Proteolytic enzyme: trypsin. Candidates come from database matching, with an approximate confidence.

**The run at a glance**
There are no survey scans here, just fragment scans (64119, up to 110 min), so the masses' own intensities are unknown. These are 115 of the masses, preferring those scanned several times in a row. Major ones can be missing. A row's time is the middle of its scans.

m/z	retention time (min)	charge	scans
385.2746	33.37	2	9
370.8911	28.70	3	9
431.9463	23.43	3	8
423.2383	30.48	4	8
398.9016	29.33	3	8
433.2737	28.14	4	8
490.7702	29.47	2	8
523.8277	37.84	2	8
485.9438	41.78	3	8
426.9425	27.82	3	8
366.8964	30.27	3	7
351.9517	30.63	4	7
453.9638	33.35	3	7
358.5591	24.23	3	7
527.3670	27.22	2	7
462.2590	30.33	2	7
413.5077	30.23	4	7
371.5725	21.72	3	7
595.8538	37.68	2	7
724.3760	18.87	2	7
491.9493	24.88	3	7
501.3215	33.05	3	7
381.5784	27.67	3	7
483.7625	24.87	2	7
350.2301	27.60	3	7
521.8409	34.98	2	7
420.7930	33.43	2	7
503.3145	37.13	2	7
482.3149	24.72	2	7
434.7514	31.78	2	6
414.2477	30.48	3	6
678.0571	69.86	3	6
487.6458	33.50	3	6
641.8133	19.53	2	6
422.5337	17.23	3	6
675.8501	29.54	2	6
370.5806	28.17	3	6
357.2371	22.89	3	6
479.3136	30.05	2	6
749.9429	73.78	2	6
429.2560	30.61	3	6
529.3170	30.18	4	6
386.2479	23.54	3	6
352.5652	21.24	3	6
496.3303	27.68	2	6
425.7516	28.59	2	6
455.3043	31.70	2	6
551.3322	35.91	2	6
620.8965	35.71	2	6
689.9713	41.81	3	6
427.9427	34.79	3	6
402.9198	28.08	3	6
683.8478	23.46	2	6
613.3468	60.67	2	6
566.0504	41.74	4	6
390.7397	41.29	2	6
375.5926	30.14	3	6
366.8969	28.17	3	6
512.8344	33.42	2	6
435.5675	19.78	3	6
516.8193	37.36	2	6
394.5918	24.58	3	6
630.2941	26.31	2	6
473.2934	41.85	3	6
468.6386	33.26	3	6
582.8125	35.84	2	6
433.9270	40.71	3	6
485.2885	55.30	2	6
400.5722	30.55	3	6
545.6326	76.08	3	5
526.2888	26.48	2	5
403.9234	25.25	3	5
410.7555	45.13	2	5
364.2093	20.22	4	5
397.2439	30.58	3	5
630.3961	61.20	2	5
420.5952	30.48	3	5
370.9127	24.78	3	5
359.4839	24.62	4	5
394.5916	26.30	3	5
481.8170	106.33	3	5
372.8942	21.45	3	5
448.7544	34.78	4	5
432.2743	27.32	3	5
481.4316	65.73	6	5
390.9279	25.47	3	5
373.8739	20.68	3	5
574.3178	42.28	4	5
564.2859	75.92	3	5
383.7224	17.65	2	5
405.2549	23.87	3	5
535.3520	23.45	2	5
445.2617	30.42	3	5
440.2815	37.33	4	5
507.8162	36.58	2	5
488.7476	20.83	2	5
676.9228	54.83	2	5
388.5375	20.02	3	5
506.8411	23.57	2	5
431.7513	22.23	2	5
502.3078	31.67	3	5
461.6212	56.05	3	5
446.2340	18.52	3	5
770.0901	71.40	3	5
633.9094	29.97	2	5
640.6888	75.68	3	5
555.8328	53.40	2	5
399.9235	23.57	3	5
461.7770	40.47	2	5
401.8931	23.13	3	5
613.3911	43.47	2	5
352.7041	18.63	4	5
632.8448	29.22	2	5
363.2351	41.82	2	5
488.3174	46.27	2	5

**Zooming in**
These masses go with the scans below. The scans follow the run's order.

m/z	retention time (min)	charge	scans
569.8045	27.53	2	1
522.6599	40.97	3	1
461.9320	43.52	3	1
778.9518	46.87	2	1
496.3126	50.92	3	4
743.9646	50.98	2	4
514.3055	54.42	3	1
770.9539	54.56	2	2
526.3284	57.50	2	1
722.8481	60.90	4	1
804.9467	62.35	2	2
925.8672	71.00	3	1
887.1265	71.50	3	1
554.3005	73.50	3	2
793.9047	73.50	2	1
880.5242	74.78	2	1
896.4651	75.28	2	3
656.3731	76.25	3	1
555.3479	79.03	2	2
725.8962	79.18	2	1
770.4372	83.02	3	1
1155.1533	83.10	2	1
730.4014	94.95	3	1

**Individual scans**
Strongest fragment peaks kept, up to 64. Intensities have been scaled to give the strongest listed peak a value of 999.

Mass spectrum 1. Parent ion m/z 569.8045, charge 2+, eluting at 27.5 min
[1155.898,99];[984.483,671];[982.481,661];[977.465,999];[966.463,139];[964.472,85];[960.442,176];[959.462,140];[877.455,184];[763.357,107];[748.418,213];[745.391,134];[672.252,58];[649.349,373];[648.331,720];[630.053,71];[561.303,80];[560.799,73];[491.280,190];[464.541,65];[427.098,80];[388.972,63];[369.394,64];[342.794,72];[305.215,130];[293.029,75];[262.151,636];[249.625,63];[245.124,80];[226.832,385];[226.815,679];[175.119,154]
Peaks accounted for:
ion	m/z
y1 +R	175.119
y2 +S	262.151
y5 +AVE	561.303
y6 +S	648.331
y7 +D	763.357
b2 +(+304.21)-AD	491.280
b4 +SA	649.349
b5 +V	748.418
b6 +E	877.455
y2-NH3	245.124
p-H2O^2	560.799
whole tag	305.215
Top hit: (+304.21)-ADSAVESR
Probability: 99%

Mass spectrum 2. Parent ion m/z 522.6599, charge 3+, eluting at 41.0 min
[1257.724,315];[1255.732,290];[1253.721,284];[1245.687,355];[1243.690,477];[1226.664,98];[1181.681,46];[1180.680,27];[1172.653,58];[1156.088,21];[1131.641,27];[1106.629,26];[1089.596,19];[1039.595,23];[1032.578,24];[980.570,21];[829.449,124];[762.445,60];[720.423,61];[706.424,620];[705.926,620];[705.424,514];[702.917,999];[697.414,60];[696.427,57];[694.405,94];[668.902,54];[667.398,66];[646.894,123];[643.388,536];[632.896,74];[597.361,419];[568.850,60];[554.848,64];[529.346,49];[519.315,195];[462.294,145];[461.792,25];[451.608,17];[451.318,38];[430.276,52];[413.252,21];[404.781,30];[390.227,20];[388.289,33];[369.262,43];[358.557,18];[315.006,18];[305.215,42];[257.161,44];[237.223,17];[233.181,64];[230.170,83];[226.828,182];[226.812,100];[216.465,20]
Peaks accounted for:
ion	m/z
y4	430.276
y5 +V	529.346
y6 +N	643.388
y8 +AD	829.449
b1^2 +(+304.21)-K(+304.21)	369.262
b2^2 +A	404.781
b3^2 +D	462.294
b4^2 +N	519.315
b5^2 +V	568.850
b6^2 +G	597.361
b7^2 +V	646.894
b8^2 +V	696.427
y2-NH3	257.161
y4-NH3	413.252
whole tag	305.215
Top hit: (+304.21)-K(+304.21)ADNVGVVR
Probability: 99%

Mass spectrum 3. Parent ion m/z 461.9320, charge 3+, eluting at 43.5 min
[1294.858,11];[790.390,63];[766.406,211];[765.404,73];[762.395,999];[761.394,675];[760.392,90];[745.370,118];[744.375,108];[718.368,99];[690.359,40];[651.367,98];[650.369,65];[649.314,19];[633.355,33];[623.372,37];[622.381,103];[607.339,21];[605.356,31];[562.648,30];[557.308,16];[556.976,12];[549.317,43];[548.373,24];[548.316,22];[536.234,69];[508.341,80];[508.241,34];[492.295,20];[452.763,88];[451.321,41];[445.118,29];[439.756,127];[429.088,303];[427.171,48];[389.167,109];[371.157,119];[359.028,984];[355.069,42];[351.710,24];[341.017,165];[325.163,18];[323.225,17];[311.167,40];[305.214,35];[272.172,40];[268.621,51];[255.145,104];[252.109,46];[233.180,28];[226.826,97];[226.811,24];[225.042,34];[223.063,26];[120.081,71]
Peaks accounted for:
ion	m/z
y1 +K(+304.21)	451.321
y2 +G	508.341
y3 +N	622.381
b2 +HN	252.109
b3 +H	389.167
b4 +F	536.234
b4^2	268.621
b5 +L	649.314
b5^2	325.163
b6 +L	762.395
y3-NH3	605.356
b3-H2O	371.157
b6-NH3	745.370
a4	508.241
Imm-F	120.081
whole tag	305.214
Top hit: HNHFLLNGK(+304.21)
Probability: 99%

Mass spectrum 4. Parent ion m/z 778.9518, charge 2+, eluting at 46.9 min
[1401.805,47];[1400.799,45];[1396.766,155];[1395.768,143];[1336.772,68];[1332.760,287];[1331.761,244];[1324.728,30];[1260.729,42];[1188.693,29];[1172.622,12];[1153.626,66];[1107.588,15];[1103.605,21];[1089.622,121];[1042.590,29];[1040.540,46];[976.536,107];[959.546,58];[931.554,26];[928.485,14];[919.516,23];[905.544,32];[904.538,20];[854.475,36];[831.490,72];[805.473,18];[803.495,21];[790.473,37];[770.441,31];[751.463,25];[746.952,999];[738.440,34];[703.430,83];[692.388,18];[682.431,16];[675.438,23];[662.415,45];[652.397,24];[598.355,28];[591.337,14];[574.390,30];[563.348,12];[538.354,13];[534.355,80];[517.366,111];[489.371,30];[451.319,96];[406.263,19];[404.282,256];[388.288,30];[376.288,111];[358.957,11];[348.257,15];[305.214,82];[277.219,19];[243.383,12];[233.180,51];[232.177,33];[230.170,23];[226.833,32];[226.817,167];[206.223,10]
Peaks accounted for:
ion	m/z
y1 +K(+304.21)	451.319
y2 +M(+15.99)	598.355
y4 +QQ	854.475
y6 +GE	1040.540
y7 +I	1153.626
b1 +(+304.21)-V	404.282
b2 +I	517.366
b3 +G	574.390
b4 +E	703.430
b5 +Q	831.490
b6 +Q	959.546
y2-CH4SO	534.355
y3-CH4SO	662.415
y4-CH4SO	790.473
y5-CH4SO	919.516
y6-CH4SO	976.536
y7-CH4SO	1089.622
b7-CH4SO	1042.590
a1	376.288
a2	489.371
a4	675.438
a5	803.495
a6	931.554
p-CH4SO^2	746.952
p-NH3^2	770.441
whole tag	305.214
Top hit: (+304.21)-VIGEQQM(+15.99)K(+304.21)
Probability: 99%
Probable co-eluting peptide: (+304.21)-TNATIVNSK(+304.21), 2+, precursor 778.47. Ions: y2 538.354, y3 652.397, b4 692.388, y4 751.463, b5 805.473, b6 904.538

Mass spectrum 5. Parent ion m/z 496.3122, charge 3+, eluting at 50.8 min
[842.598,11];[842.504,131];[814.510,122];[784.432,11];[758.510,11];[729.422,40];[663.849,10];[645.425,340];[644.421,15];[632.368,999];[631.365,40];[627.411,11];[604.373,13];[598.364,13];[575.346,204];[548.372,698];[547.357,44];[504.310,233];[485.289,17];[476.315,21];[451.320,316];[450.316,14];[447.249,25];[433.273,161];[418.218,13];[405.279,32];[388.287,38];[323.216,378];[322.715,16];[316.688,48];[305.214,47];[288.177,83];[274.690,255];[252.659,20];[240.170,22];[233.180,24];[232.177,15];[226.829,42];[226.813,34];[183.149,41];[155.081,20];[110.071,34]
Peaks accounted for:
ion	m/z
y1 +K(+304.21)	451.320
y2 +P	548.372
y2^2	274.690
y3 +P	645.425
y3^2	323.216
y4 +L	758.510
b1 +(+304.21)-Q	433.273
b2 +A	504.310
b3 +A	575.346
b4 +G	632.368
b5 +P	729.422
b6 +L	842.504
y3-H2O	627.411
a1	405.279
a2	476.315
a3	547.357
a4	604.373
a6	814.510
int. GP	155.081
whole tag	305.214
Top hit: (+304.21)-QAAGPLPPK(+304.21)
Probability: 99%

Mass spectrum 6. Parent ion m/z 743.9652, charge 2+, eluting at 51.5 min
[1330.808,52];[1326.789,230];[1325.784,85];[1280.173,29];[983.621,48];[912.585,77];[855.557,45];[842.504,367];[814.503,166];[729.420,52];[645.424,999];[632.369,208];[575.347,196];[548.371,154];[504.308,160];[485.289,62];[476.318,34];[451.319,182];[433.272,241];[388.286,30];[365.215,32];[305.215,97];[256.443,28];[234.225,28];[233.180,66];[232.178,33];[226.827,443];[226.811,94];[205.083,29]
The same neutral mass as scan 5, at another charge. The peaks in common include that scan's b2, b3, b4, b5, b6, y1, y2 and y3.
Peaks accounted for:
ion	m/z
y1 +K(+304.21)	451.319
y2 +P	548.371
y3 +P	645.424
y5 +PL	855.557
y6 +G	912.585
y7 +A	983.621
b1 +(+304.21)-Q	433.272
b2 +A	504.308
b3 +A	575.347
b4 +G	632.369
b5 +P	729.420
b6 +L	842.504
a2	476.318
int. GPLP	365.215
whole tag	305.215
Top hit: (+304.21)-QAAGPLPPK(+304.21)
Probability: 99%

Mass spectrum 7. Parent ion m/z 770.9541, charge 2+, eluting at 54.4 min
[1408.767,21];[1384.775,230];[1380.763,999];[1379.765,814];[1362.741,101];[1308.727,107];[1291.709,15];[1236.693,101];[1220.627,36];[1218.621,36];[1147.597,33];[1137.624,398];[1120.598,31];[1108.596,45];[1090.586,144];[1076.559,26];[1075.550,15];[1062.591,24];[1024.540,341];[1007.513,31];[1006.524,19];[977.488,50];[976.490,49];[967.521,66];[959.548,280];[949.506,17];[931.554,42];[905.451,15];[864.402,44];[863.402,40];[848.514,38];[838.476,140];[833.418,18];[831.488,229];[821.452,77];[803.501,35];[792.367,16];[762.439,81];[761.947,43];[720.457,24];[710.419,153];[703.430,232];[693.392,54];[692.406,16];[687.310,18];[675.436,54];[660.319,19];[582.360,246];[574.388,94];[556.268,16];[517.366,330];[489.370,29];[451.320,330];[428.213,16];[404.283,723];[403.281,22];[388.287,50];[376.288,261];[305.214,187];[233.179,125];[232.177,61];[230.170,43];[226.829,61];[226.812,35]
Compared with scan 4, this peptide measures about 16.00 Da lighter. Recurring here: that scan's b1, b2, b3, b4, b5, b6 and y1. Shifted by that mass: scan 4's y2 to 582.360, y4 to 838.476, y6 to 1024.540, y7 to 1137.624.
Peaks accounted for:
ion	m/z
y1 +K(+304.21)	451.320
y2 +M	582.360
y3 +Q	710.419
y4 +Q	838.476
y5 +E	967.521
y6 +G	1024.540
y7 +I	1137.624
b1 +(+304.21)-V	404.283
b2 +I	517.366
b3 +G	574.388
b4 +E	703.430
b5 +Q	831.488
b6 +Q	959.548
b7 +M	1090.586
y3-H2O	692.406
y3-NH3	693.392
y4-NH3	821.452
y5-H2O	949.506
y6-H2O	1006.524
y6-NH3	1007.513
y7-NH3	1120.598
a1	376.288
a2	489.370
a4	675.436
a6	931.554
a7	1062.591
p-H2O^2	761.947
p-NH3^2	762.439
int. IGEQ	428.213
whole tag	305.214
Top hit: (+304.21)-VIGEQQMK(+304.21)
Probability: 99%

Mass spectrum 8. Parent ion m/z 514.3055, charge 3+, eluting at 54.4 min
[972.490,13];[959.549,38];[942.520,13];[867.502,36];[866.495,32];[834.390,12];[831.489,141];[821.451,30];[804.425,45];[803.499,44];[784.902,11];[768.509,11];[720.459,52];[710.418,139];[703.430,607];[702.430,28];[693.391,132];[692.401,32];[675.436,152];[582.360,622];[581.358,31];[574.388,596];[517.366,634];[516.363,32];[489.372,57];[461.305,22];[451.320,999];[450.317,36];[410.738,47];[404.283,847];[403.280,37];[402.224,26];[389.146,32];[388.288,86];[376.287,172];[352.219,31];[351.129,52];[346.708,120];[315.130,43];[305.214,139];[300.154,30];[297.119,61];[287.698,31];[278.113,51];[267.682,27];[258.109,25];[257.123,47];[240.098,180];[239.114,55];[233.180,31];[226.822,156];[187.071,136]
The same neutral mass as scan 7, at another charge and at about the same time. Shared peaks include scan 7's b2, b3, b4, b5, b6, y1, y2 and y3.
Peaks accounted for:
ion	m/z
y1 +K(+304.21)	451.320
y2 +M	582.360
y3 +Q	710.418
b1 +(+304.21)-V	404.283
b2 +I	517.366
b3 +G	574.388
b4 +E	703.430
b5 +Q	831.489
b6 +Q	959.549
y3-NH3	693.391
y4-NH3	821.451
b6-NH3	942.520
a1	376.287
a2	489.372
a4	675.436
a5	803.499
int. GE	187.071
int. EQ-H2O	240.098
int. QQ	257.123
int. EQ	258.109
int. GEQ-H2O	297.119
int. IGE	300.154
int. GEQ	315.130
whole tag	305.214
Top hit: (+304.21)-VIGEQQMK(+304.21)
Probability: 99%

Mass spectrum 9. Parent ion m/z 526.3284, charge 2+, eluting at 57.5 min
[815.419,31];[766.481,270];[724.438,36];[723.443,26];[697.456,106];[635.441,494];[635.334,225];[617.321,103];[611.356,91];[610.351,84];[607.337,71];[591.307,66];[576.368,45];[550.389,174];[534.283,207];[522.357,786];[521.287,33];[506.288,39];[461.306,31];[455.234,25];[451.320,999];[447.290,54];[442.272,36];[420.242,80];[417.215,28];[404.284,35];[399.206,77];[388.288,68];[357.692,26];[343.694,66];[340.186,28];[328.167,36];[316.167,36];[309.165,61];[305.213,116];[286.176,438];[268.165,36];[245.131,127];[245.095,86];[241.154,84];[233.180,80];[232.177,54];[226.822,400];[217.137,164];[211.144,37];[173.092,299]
Peaks accounted for:
ion	m/z
y1 +K(+304.21)	451.320
y2 +A	522.357
y3 +L	635.441
y4 +M	766.481
b2 +TA	173.092
b3 +L	286.176
b4 +M	417.215
b3-H2O	268.165
b4-H2O	399.206
int. LM-CO	217.137
int. LM	245.131
int. ALM	316.167
whole tag	305.213
Top hit: TALMLAK(+304.21)
Probability: 95%

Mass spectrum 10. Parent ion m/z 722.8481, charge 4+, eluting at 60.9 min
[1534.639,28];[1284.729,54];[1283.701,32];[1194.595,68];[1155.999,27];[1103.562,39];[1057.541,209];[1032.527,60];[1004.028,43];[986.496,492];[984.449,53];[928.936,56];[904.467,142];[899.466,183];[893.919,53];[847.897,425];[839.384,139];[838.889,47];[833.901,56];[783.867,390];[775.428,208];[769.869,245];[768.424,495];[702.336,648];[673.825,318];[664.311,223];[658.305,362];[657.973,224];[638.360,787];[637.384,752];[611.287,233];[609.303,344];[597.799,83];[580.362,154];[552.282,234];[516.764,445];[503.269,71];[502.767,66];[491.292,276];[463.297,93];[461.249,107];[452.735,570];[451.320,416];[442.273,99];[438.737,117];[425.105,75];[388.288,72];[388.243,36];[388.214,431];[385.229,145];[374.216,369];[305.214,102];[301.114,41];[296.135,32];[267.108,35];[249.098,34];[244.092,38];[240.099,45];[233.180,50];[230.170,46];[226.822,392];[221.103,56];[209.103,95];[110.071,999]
Peaks accounted for:
ion	m/z
y1 +K(+304.21)	451.320
y2 +E	580.362
y3 +G	637.384
y4 +M	768.424
y5 +M	899.466
y6 +S	986.496
y7 +A	1057.541
y8 +H	1194.595
y8^2	597.799
y14^2	928.936
b1 +(+304.21)-W	491.292
b2 +F	638.360
b3 +H	775.428
b3^2	388.214
b4 +E	904.467
b4^2	452.735
b5 +Q	1032.527
b5^2	516.764
b6 +A	1103.562
b6^2	552.282
b7^2 +N	609.303
b8^2 +E	673.825
b9^2 +G	702.336
b10^2 +Y	783.867
b11^2 +Q	847.897
b12^3 +H	611.287
y15-NH3^2	984.449
b11-H2O^2	838.889
b11-NH3^2	839.384
a1	463.297
int. HA	209.103
int. NE	244.092
int. HE-H2O	249.098
int. HE	267.108
int. HAS	296.135
int. NEG	301.114
Imm-H	110.071
whole tag	305.214
Top hit: (+304.21)-WFHEQANEGYQHASMMGEK(+304.21)
Probability: 99%

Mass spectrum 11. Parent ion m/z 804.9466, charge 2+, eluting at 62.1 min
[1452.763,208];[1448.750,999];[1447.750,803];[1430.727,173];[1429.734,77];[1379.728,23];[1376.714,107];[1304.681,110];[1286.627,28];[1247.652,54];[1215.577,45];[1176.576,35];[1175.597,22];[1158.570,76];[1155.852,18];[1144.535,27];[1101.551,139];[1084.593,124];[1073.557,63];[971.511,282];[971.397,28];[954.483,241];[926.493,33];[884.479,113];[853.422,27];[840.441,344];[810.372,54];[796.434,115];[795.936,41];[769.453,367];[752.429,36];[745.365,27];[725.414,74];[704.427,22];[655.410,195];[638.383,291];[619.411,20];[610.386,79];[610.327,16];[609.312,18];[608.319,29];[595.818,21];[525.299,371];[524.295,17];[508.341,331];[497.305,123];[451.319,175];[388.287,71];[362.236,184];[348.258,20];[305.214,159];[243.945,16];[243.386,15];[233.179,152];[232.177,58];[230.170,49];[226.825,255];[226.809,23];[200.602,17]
Peaks accounted for:
ion	m/z
y1 +K(+304.21)	451.319
y2 +G	508.341
y3 +F	655.410
y4 +N	769.453
y5 +D	884.479
y6 +S	971.511
y7 +I	1084.593
y8 +Y	1247.652
b1 +(+304.21)-G	362.236
b2 +Y	525.299
b3 +I	638.383
b4 +S	725.414
b5 +D	840.441
b6 +N	954.483
b7 +F	1101.551
b8 +G	1158.570
y4-NH3	752.429
a2	497.305
a3	610.386
a6	926.493
a7	1073.557
p-H2O^2	795.936
p-NH3^2	796.434
whole tag	305.214
Top hit: (+304.21)-GYISDNFGK(+304.21)
Probability: 99%

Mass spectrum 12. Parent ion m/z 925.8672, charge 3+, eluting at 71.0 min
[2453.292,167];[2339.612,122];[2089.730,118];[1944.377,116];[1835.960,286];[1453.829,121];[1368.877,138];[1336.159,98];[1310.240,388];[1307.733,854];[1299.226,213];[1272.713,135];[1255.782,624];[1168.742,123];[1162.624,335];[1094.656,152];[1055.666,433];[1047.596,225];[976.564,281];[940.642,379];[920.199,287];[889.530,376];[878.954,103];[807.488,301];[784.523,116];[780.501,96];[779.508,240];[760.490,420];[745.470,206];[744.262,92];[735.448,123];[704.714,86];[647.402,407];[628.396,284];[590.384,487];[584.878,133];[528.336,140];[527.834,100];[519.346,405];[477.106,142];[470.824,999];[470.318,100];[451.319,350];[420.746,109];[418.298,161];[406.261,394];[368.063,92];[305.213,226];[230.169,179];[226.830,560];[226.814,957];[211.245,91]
Peaks accounted for:
ion	m/z
y1 +K(+304.21)	451.319
y3 +GK(+304.21)	940.642
y3^2	470.824
y4 +D	1055.666
y4^2	528.336
y5 +I	1168.742
y5^2	584.878
y6 +S	1255.782
y6^2	628.396
y7 +I	1368.877
y10^2 +SGT	807.488
b1 +(+304.21)-T	406.261
b2 +L	519.346
b3 +A	590.384
b4 +G	647.402
b5 +L	760.490
b6 +E	889.530
b7 +S	976.564
b8 +A	1047.596
b9 +D	1162.624
b16	1835.960
p-NH3^3	920.199
whole tag	305.213
Top hit: (+304.21)-TLAGLESADSGTISIDGK(+304.21)K(+304.21)
Probability: 99%

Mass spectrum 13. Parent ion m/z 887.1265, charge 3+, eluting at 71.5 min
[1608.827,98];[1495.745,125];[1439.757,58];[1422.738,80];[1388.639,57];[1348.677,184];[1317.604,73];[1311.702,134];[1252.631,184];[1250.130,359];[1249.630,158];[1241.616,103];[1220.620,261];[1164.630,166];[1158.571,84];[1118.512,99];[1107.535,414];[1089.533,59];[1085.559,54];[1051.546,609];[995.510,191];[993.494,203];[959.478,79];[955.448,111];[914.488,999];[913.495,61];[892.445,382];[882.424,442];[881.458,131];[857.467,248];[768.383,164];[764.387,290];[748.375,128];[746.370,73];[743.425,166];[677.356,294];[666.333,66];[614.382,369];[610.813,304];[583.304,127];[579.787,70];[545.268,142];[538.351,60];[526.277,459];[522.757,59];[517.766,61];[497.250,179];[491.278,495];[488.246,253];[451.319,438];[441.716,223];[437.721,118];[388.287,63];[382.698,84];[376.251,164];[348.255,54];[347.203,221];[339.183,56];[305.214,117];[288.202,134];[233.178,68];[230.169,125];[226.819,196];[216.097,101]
Peaks accounted for:
ion	m/z
y1 +K(+304.21)	451.319
y2 +Y	614.382
y3 +E	743.425
y4 +N	857.467
y5 +G	914.488
y6 +H	1051.546
y6^2	526.277
y7 +L	1164.630
y8 +F	1311.702
y9 +Q	1439.757
b1 +(+304.21)-A	376.251
b2 +D	491.278
b3 +W	677.356
b4 +S	764.387
b5 +Q	892.445
b6 +T	993.494
b7 +N	1107.535
b8 +I	1220.620
b9 +Q	1348.677
b10 +F	1495.745
b11 +L	1608.827
y6-NH3^2	517.766
y9-NH3	1422.738
b4-H2O	746.370
b7-H2O	1089.533
a1	348.255
p-NH3^3	881.458
int. SQ	216.097
whole tag	305.214
Top hit: (+304.21)-ADWSQTNIQFLHGNEYK(+304.21)
Probability: 99%

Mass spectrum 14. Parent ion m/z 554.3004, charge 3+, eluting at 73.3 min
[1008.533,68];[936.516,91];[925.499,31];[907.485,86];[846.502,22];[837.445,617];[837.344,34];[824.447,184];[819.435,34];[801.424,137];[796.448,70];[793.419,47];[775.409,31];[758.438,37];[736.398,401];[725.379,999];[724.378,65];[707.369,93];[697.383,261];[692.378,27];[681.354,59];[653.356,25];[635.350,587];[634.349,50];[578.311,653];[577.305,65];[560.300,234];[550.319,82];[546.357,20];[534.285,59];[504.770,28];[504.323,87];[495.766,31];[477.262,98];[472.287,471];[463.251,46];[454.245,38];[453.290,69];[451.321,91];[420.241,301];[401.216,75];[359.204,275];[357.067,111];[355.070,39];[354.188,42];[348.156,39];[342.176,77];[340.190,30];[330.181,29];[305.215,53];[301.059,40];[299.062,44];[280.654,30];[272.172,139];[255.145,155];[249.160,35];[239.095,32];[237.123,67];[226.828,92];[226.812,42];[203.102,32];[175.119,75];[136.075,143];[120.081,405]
Peaks accounted for:
ion	m/z
y1 +R	175.119
y2 +P	272.172
y3 +S	359.204
y4 +L	472.287
y5 +Y	635.350
y6 +T	736.398
y7 +T	837.445
y8 +V	936.516
b1 +(+304.21)-N(+0.98)	420.241
b2 +G	477.262
b3 +T	578.311
b4 +F	725.379
b5 +V	824.447
b6 +T	925.499
y2-NH3	255.145
y3-NH3	342.176
y7-H2O	819.435
b3-H2O	560.300
b4-H2O	707.369
b6-H2O	907.485
b7-H2O	1008.533
a3	550.319
a4	697.383
a5	796.448
int. TT	203.102
Imm-F	120.081
Imm-Y	136.075
whole tag	305.215
Top hit: (+304.21)-N(+0.98)GTFVTTYLSPR
Probability: 99%

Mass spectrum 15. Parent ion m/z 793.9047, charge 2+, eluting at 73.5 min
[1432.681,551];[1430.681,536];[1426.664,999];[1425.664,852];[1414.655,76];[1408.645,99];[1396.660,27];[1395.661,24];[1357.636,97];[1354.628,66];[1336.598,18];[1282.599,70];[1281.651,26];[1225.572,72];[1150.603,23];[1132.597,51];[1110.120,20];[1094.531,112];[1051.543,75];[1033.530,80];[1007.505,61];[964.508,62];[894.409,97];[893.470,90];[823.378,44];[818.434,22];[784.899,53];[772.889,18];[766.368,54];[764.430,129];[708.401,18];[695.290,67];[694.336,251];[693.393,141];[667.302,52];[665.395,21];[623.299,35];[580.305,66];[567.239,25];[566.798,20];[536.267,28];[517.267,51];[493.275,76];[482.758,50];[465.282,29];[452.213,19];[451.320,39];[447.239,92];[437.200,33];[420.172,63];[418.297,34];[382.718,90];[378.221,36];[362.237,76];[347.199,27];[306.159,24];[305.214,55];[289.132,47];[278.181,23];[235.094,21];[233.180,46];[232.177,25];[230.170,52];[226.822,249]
Peaks accounted for:
ion	m/z
y2 +MR	306.159
y3 +M	437.200
y4 +V	536.267
y5 +S	623.299
y6 +A	694.336
y7 +E	823.378
y8 +A	894.409
y9 +L	1007.505
y10 +S	1094.531
y11 +M	1225.572
b1 +(+304.21)-G	362.237
b2 +M	493.275
b3 +S	580.305
b4 +L	693.393
b5 +A	764.430
b6 +E	893.470
b7 +A	964.508
b8 +S	1051.543
b9 +V	1150.603
b10 +M	1281.651
y2-NH3	289.132
y3-NH3	420.172
b8-H2O	1033.530
b9-H2O	1132.597
a2	465.282
a4	665.395
p-H2O^2	784.899
whole tag	305.214
Top hit: (+304.21)-GMSLAEASVMMR
Probability: 99%

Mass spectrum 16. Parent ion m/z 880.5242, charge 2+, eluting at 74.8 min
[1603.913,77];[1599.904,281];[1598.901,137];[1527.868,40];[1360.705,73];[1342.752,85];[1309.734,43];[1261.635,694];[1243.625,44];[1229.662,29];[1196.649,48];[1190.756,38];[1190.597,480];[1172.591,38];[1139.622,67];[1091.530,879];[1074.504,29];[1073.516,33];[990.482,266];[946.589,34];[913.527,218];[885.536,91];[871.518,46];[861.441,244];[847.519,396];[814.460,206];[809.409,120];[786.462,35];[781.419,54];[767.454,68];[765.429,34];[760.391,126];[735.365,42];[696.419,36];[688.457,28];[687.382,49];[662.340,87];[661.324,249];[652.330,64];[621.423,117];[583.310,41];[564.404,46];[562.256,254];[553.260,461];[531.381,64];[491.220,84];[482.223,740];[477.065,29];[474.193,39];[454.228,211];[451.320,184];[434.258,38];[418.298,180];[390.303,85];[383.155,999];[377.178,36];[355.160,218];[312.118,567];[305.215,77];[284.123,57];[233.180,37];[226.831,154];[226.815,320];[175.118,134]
Peaks accounted for:
ion	m/z
y1 +K(+304.21)	451.320
y2 +L	564.404
y3 +G	621.423
y5 +PE	847.519
y6 +V	946.589
y9 +N(-17.03)GE	1229.662
y10 +I	1342.752
b1 +(+304.21)-I	418.298
b2 +I	531.381
b5 +N(-17.03)GE	814.460
b6 +V	913.527
b8 +PE	1139.622
b9 +G	1196.649
b10 +L	1309.734
a1	390.303
a5	786.462
a6	885.536
p-H2O^2	871.518
whole tag	305.215
Top hit: (+304.21)-IIN(-17.03)GEVPEGLK(+304.21)
Probability: 70%
Other candidates: other (confidence 30%)

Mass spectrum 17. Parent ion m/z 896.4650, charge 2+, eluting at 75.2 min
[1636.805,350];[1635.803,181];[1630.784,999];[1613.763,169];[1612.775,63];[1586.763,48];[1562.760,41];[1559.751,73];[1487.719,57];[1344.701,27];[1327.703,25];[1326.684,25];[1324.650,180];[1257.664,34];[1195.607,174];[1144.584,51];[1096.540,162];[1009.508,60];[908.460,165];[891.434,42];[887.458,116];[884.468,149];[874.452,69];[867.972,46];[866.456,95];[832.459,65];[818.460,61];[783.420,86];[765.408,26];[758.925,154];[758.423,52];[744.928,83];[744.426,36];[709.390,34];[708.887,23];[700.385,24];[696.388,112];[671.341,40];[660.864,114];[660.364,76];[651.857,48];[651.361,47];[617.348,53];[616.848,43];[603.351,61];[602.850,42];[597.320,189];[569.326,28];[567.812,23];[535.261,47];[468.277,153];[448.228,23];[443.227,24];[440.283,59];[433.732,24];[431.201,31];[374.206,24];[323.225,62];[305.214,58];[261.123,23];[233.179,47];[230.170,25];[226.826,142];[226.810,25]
Peaks accounted for:
ion	m/z
y3 +WSR	448.228
y4 +S	535.261
y7 +PYL	908.460
y8 +T	1009.508
y9 +S	1096.540
y10 +V	1195.607
y11 +E	1324.650
b1 +(+304.21)-Y	468.277
b2 +E	597.320
b3 +V	696.388
b4 +S	783.420
b5 +T	884.468
b7 +PY	1144.584
b8 +L	1257.664
b9 +S	1344.701
y3-NH3	431.201
y7-NH3	891.434
b4-H2O	765.408
b5-H2O	866.456
b9-H2O	1326.684
a1	440.283
a2	569.326
p-H2O^2	887.458
int. PYL	374.206
whole tag	305.214
Top hit: (+304.21)-YEVSTPYLSWSR
Probability: 99%

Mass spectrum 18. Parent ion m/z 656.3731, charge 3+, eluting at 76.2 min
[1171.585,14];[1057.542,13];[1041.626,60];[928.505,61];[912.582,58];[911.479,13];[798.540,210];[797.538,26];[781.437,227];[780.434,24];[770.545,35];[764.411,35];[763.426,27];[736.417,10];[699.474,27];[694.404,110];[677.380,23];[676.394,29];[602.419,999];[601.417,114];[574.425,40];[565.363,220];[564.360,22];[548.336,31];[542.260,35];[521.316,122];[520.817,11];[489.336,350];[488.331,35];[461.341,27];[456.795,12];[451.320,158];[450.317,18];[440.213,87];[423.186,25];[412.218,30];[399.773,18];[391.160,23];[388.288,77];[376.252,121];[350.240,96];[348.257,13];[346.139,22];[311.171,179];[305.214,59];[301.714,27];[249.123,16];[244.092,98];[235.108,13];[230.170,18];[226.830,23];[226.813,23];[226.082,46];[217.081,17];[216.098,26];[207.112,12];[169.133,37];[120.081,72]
Peaks accounted for: -
Top hit: no reliable match
A peptide near this m/z would explain some peaks: (+304.21)-AILPVNEFSENK(+304.21), 3+, precursor 657.05. Ions: y1 451.320, b2 489.336, y2 565.363, b3 602.419, y3 694.404, b4 699.474, y4 781.437, b5 798.540, b6 912.582, y5 928.505, b7 1041.626, y6 1057.542, y7 1171.585

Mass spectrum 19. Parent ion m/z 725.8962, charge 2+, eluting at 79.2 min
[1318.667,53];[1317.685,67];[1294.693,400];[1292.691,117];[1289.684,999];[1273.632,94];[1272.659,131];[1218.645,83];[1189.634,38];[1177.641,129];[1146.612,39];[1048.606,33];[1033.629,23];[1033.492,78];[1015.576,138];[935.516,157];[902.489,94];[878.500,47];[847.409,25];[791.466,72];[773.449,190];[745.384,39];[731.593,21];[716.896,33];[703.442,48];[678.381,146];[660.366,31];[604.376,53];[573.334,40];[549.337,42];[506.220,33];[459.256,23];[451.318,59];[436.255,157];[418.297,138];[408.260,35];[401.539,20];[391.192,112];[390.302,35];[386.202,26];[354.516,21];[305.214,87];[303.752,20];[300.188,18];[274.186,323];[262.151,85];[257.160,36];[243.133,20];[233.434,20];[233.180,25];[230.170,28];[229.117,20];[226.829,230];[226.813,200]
Peaks accounted for:
ion	m/z
y2 +SR	262.151
y3 +E	391.192
y4 +D	506.220
y7 +VLE	847.409
y8 +W	1033.492
b1 +(+304.21)-L	418.297
b2 +W	604.376
b3 +V	703.442
b7	1189.634
a1	390.302
p-H2O^2	716.896
whole tag	305.214
Top hit: (+304.21)-LWVLEDESR
Probability: 90%
Probable co-eluting peptide: (+304.21)-MIELSGLEVR, 2+, precursor 725.92. Ions: y2 274.186, b2 549.337, y5 573.334, y6 660.366, b3 678.381, y7 773.449, b4 791.466, b5 878.500, y8 902.489, b6 935.516, y9 1015.576, b7 1048.606, b8 1177.641

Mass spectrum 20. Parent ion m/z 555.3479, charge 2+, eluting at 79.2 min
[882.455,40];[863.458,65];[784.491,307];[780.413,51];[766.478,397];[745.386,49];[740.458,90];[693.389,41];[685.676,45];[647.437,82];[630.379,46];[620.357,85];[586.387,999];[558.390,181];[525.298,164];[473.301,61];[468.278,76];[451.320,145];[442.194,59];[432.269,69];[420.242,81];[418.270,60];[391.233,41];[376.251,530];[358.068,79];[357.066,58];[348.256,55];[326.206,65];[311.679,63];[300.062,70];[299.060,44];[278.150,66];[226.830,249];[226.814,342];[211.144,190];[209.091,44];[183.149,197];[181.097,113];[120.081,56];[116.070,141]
Peaks accounted for:
ion	m/z
y1 +P	116.070
y3 +PL	326.206
b1 +(+304.21)-A	376.251
b2 +P	473.301
b3 +L	586.387
b5 +PT	784.491
y2-H2O	211.144
b5-H2O	766.478
a1	348.256
a3	558.390
Top hit: (+304.21)-APLPTPLP
Probability: 90%

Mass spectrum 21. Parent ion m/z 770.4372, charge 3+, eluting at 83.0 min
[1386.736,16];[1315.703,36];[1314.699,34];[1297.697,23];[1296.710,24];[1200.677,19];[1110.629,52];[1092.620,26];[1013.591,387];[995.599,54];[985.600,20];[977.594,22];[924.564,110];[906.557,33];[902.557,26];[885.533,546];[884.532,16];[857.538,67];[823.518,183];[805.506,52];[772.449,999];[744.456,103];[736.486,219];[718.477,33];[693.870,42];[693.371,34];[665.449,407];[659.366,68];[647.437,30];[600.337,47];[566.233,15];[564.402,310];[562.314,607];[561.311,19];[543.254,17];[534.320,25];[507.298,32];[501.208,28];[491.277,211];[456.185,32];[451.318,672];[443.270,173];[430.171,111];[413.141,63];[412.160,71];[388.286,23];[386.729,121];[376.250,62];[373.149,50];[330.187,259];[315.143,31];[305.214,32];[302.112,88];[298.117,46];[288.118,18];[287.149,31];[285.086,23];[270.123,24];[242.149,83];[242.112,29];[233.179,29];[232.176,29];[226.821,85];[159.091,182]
Peaks accounted for:
ion	m/z
y1 +K(+304.21)	451.318
y2 +L	564.402
y3 +T	665.449
y4 +A	736.486
y5 +S	823.518
y6 +T	924.564
y7 +A	995.599
y8 +D	1110.629
y9 +W	1296.710
b1 +(+304.21)-A	376.250
b2 +D	491.277
b3 +A	562.314
b4 +P	659.366
b5 +L	772.449
b6 +I	885.533
b7 +Q	1013.591
b9 +WD	1314.699
y3-H2O	647.437
y4-H2O	718.477
y5-H2O	805.506
y6-H2O	906.557
y7-H2O	977.594
y8-H2O	1092.620
a3	534.320
a5	744.456
a6	857.538
a7	985.600
int. IQ	242.149
int. QW-CO	287.149
int. DAT	288.118
int. WD	302.112
int. QW	315.143
int. WDA	373.149
int. QWD	430.171
int. QWDA	501.208
int. IQWD	543.254
Imm-W	159.091
whole tag	305.214
b9 iso1	1315.703
Top hit: (+304.21)-ADAPLIQWDATSATLK(+304.21)
Probability: 99%

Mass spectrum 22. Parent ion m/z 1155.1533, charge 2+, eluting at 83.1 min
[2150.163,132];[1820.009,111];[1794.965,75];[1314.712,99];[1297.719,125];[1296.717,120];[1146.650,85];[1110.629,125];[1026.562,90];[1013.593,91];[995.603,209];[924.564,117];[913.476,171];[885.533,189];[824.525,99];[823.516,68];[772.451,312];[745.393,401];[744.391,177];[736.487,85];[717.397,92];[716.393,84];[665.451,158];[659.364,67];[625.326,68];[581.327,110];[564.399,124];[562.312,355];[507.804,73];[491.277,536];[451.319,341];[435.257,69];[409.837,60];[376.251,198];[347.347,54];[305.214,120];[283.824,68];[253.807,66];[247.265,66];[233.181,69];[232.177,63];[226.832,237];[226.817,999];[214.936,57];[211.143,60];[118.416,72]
The same neutral mass as scan 21, at another charge and at about the same time. The peaks in common include scan 21's y2, y3, y4, y5, y6, y7, y8 and y9.
Peaks accounted for:
ion	m/z
y1 +K(+304.21)	451.319
y2 +L	564.399
y3 +T	665.451
y4 +A	736.487
y5 +S	823.516
y6 +T	924.564
y7 +A	995.603
y8 +D	1110.629
y9 +W	1296.717
b1 +(+304.21)-A	376.251
b2 +D	491.277
b3 +A	562.312
b4 +P	659.364
b5 +L	772.451
b6 +I	885.533
b7 +Q	1013.593
int. PL	211.143
whole tag	305.214
y9 iso1	1297.719
Top hit: (+304.21)-ADAPLIQWDATSATLK(+304.21)
Probability: 99%

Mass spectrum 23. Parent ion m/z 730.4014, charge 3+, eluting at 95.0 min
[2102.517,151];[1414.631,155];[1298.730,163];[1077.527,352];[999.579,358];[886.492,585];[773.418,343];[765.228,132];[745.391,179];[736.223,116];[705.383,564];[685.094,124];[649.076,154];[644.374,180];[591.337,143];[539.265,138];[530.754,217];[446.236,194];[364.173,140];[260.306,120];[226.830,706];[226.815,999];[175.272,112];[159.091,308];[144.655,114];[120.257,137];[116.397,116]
Peaks accounted for:
ion	m/z
y5	644.374
y6 +E	773.418
y7 +L	886.492
y8 +I	999.579
y11 +GEL	1298.730
b3 +(+304.21)-TQG	591.337
b4 +N	705.383
b7 +WGE	1077.527
Imm-W	159.091
Top hit: (+304.21)-TQGNWGELILENILER
Probability: 99%

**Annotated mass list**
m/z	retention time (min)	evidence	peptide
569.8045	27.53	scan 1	(+304.21)-ADSAVESR
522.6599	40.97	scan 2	(+304.21)-K(+304.21)ADNVGVVR
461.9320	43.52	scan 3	HNHFLLNGK(+304.21)
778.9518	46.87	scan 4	(+304.21)-VIGEQQM(+15.99)K(+304.21)
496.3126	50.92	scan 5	(+304.21)-QAAGPLPPK(+304.21)
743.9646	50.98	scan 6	(+304.21)-QAAGPLPPK(+304.21)
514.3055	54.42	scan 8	(+304.21)-VIGEQQMK(+304.21)
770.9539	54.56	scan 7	(+304.21)-VIGEQQMK(+304.21)
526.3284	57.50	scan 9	TALMLAK(+304.21)
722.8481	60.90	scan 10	(+304.21)-WFHEQANEGYQHASMMGEK(+304.21)
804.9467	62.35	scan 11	(+304.21)-GYISDNFGK(+304.21)
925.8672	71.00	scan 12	(+304.21)-TLAGLESADSGTISIDGK(+304.21)K(+304.21)
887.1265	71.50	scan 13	(+304.21)-ADWSQTNIQFLHGNEYK(+304.21)
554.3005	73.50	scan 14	(+304.21)-N(+0.98)GTFVTTYLSPR
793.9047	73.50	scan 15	(+304.21)-GMSLAEASVMMR
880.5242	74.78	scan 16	(+304.21)-IIN(-17.03)GEVPEGLK(+304.21) (uncertain)
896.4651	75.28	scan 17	(+304.21)-YEVSTPYLSWSR
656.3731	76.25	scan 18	no label
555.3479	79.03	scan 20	(+304.21)-APLPTPLP
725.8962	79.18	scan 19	(+304.21)-LWVLEDESR
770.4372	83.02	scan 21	(+304.21)-ADAPLIQWDATSATLK(+304.21)
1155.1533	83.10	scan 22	(+304.21)-ADAPLIQWDATSATLK(+304.21)
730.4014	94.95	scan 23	(+304.21)-TQGNWGELILENILER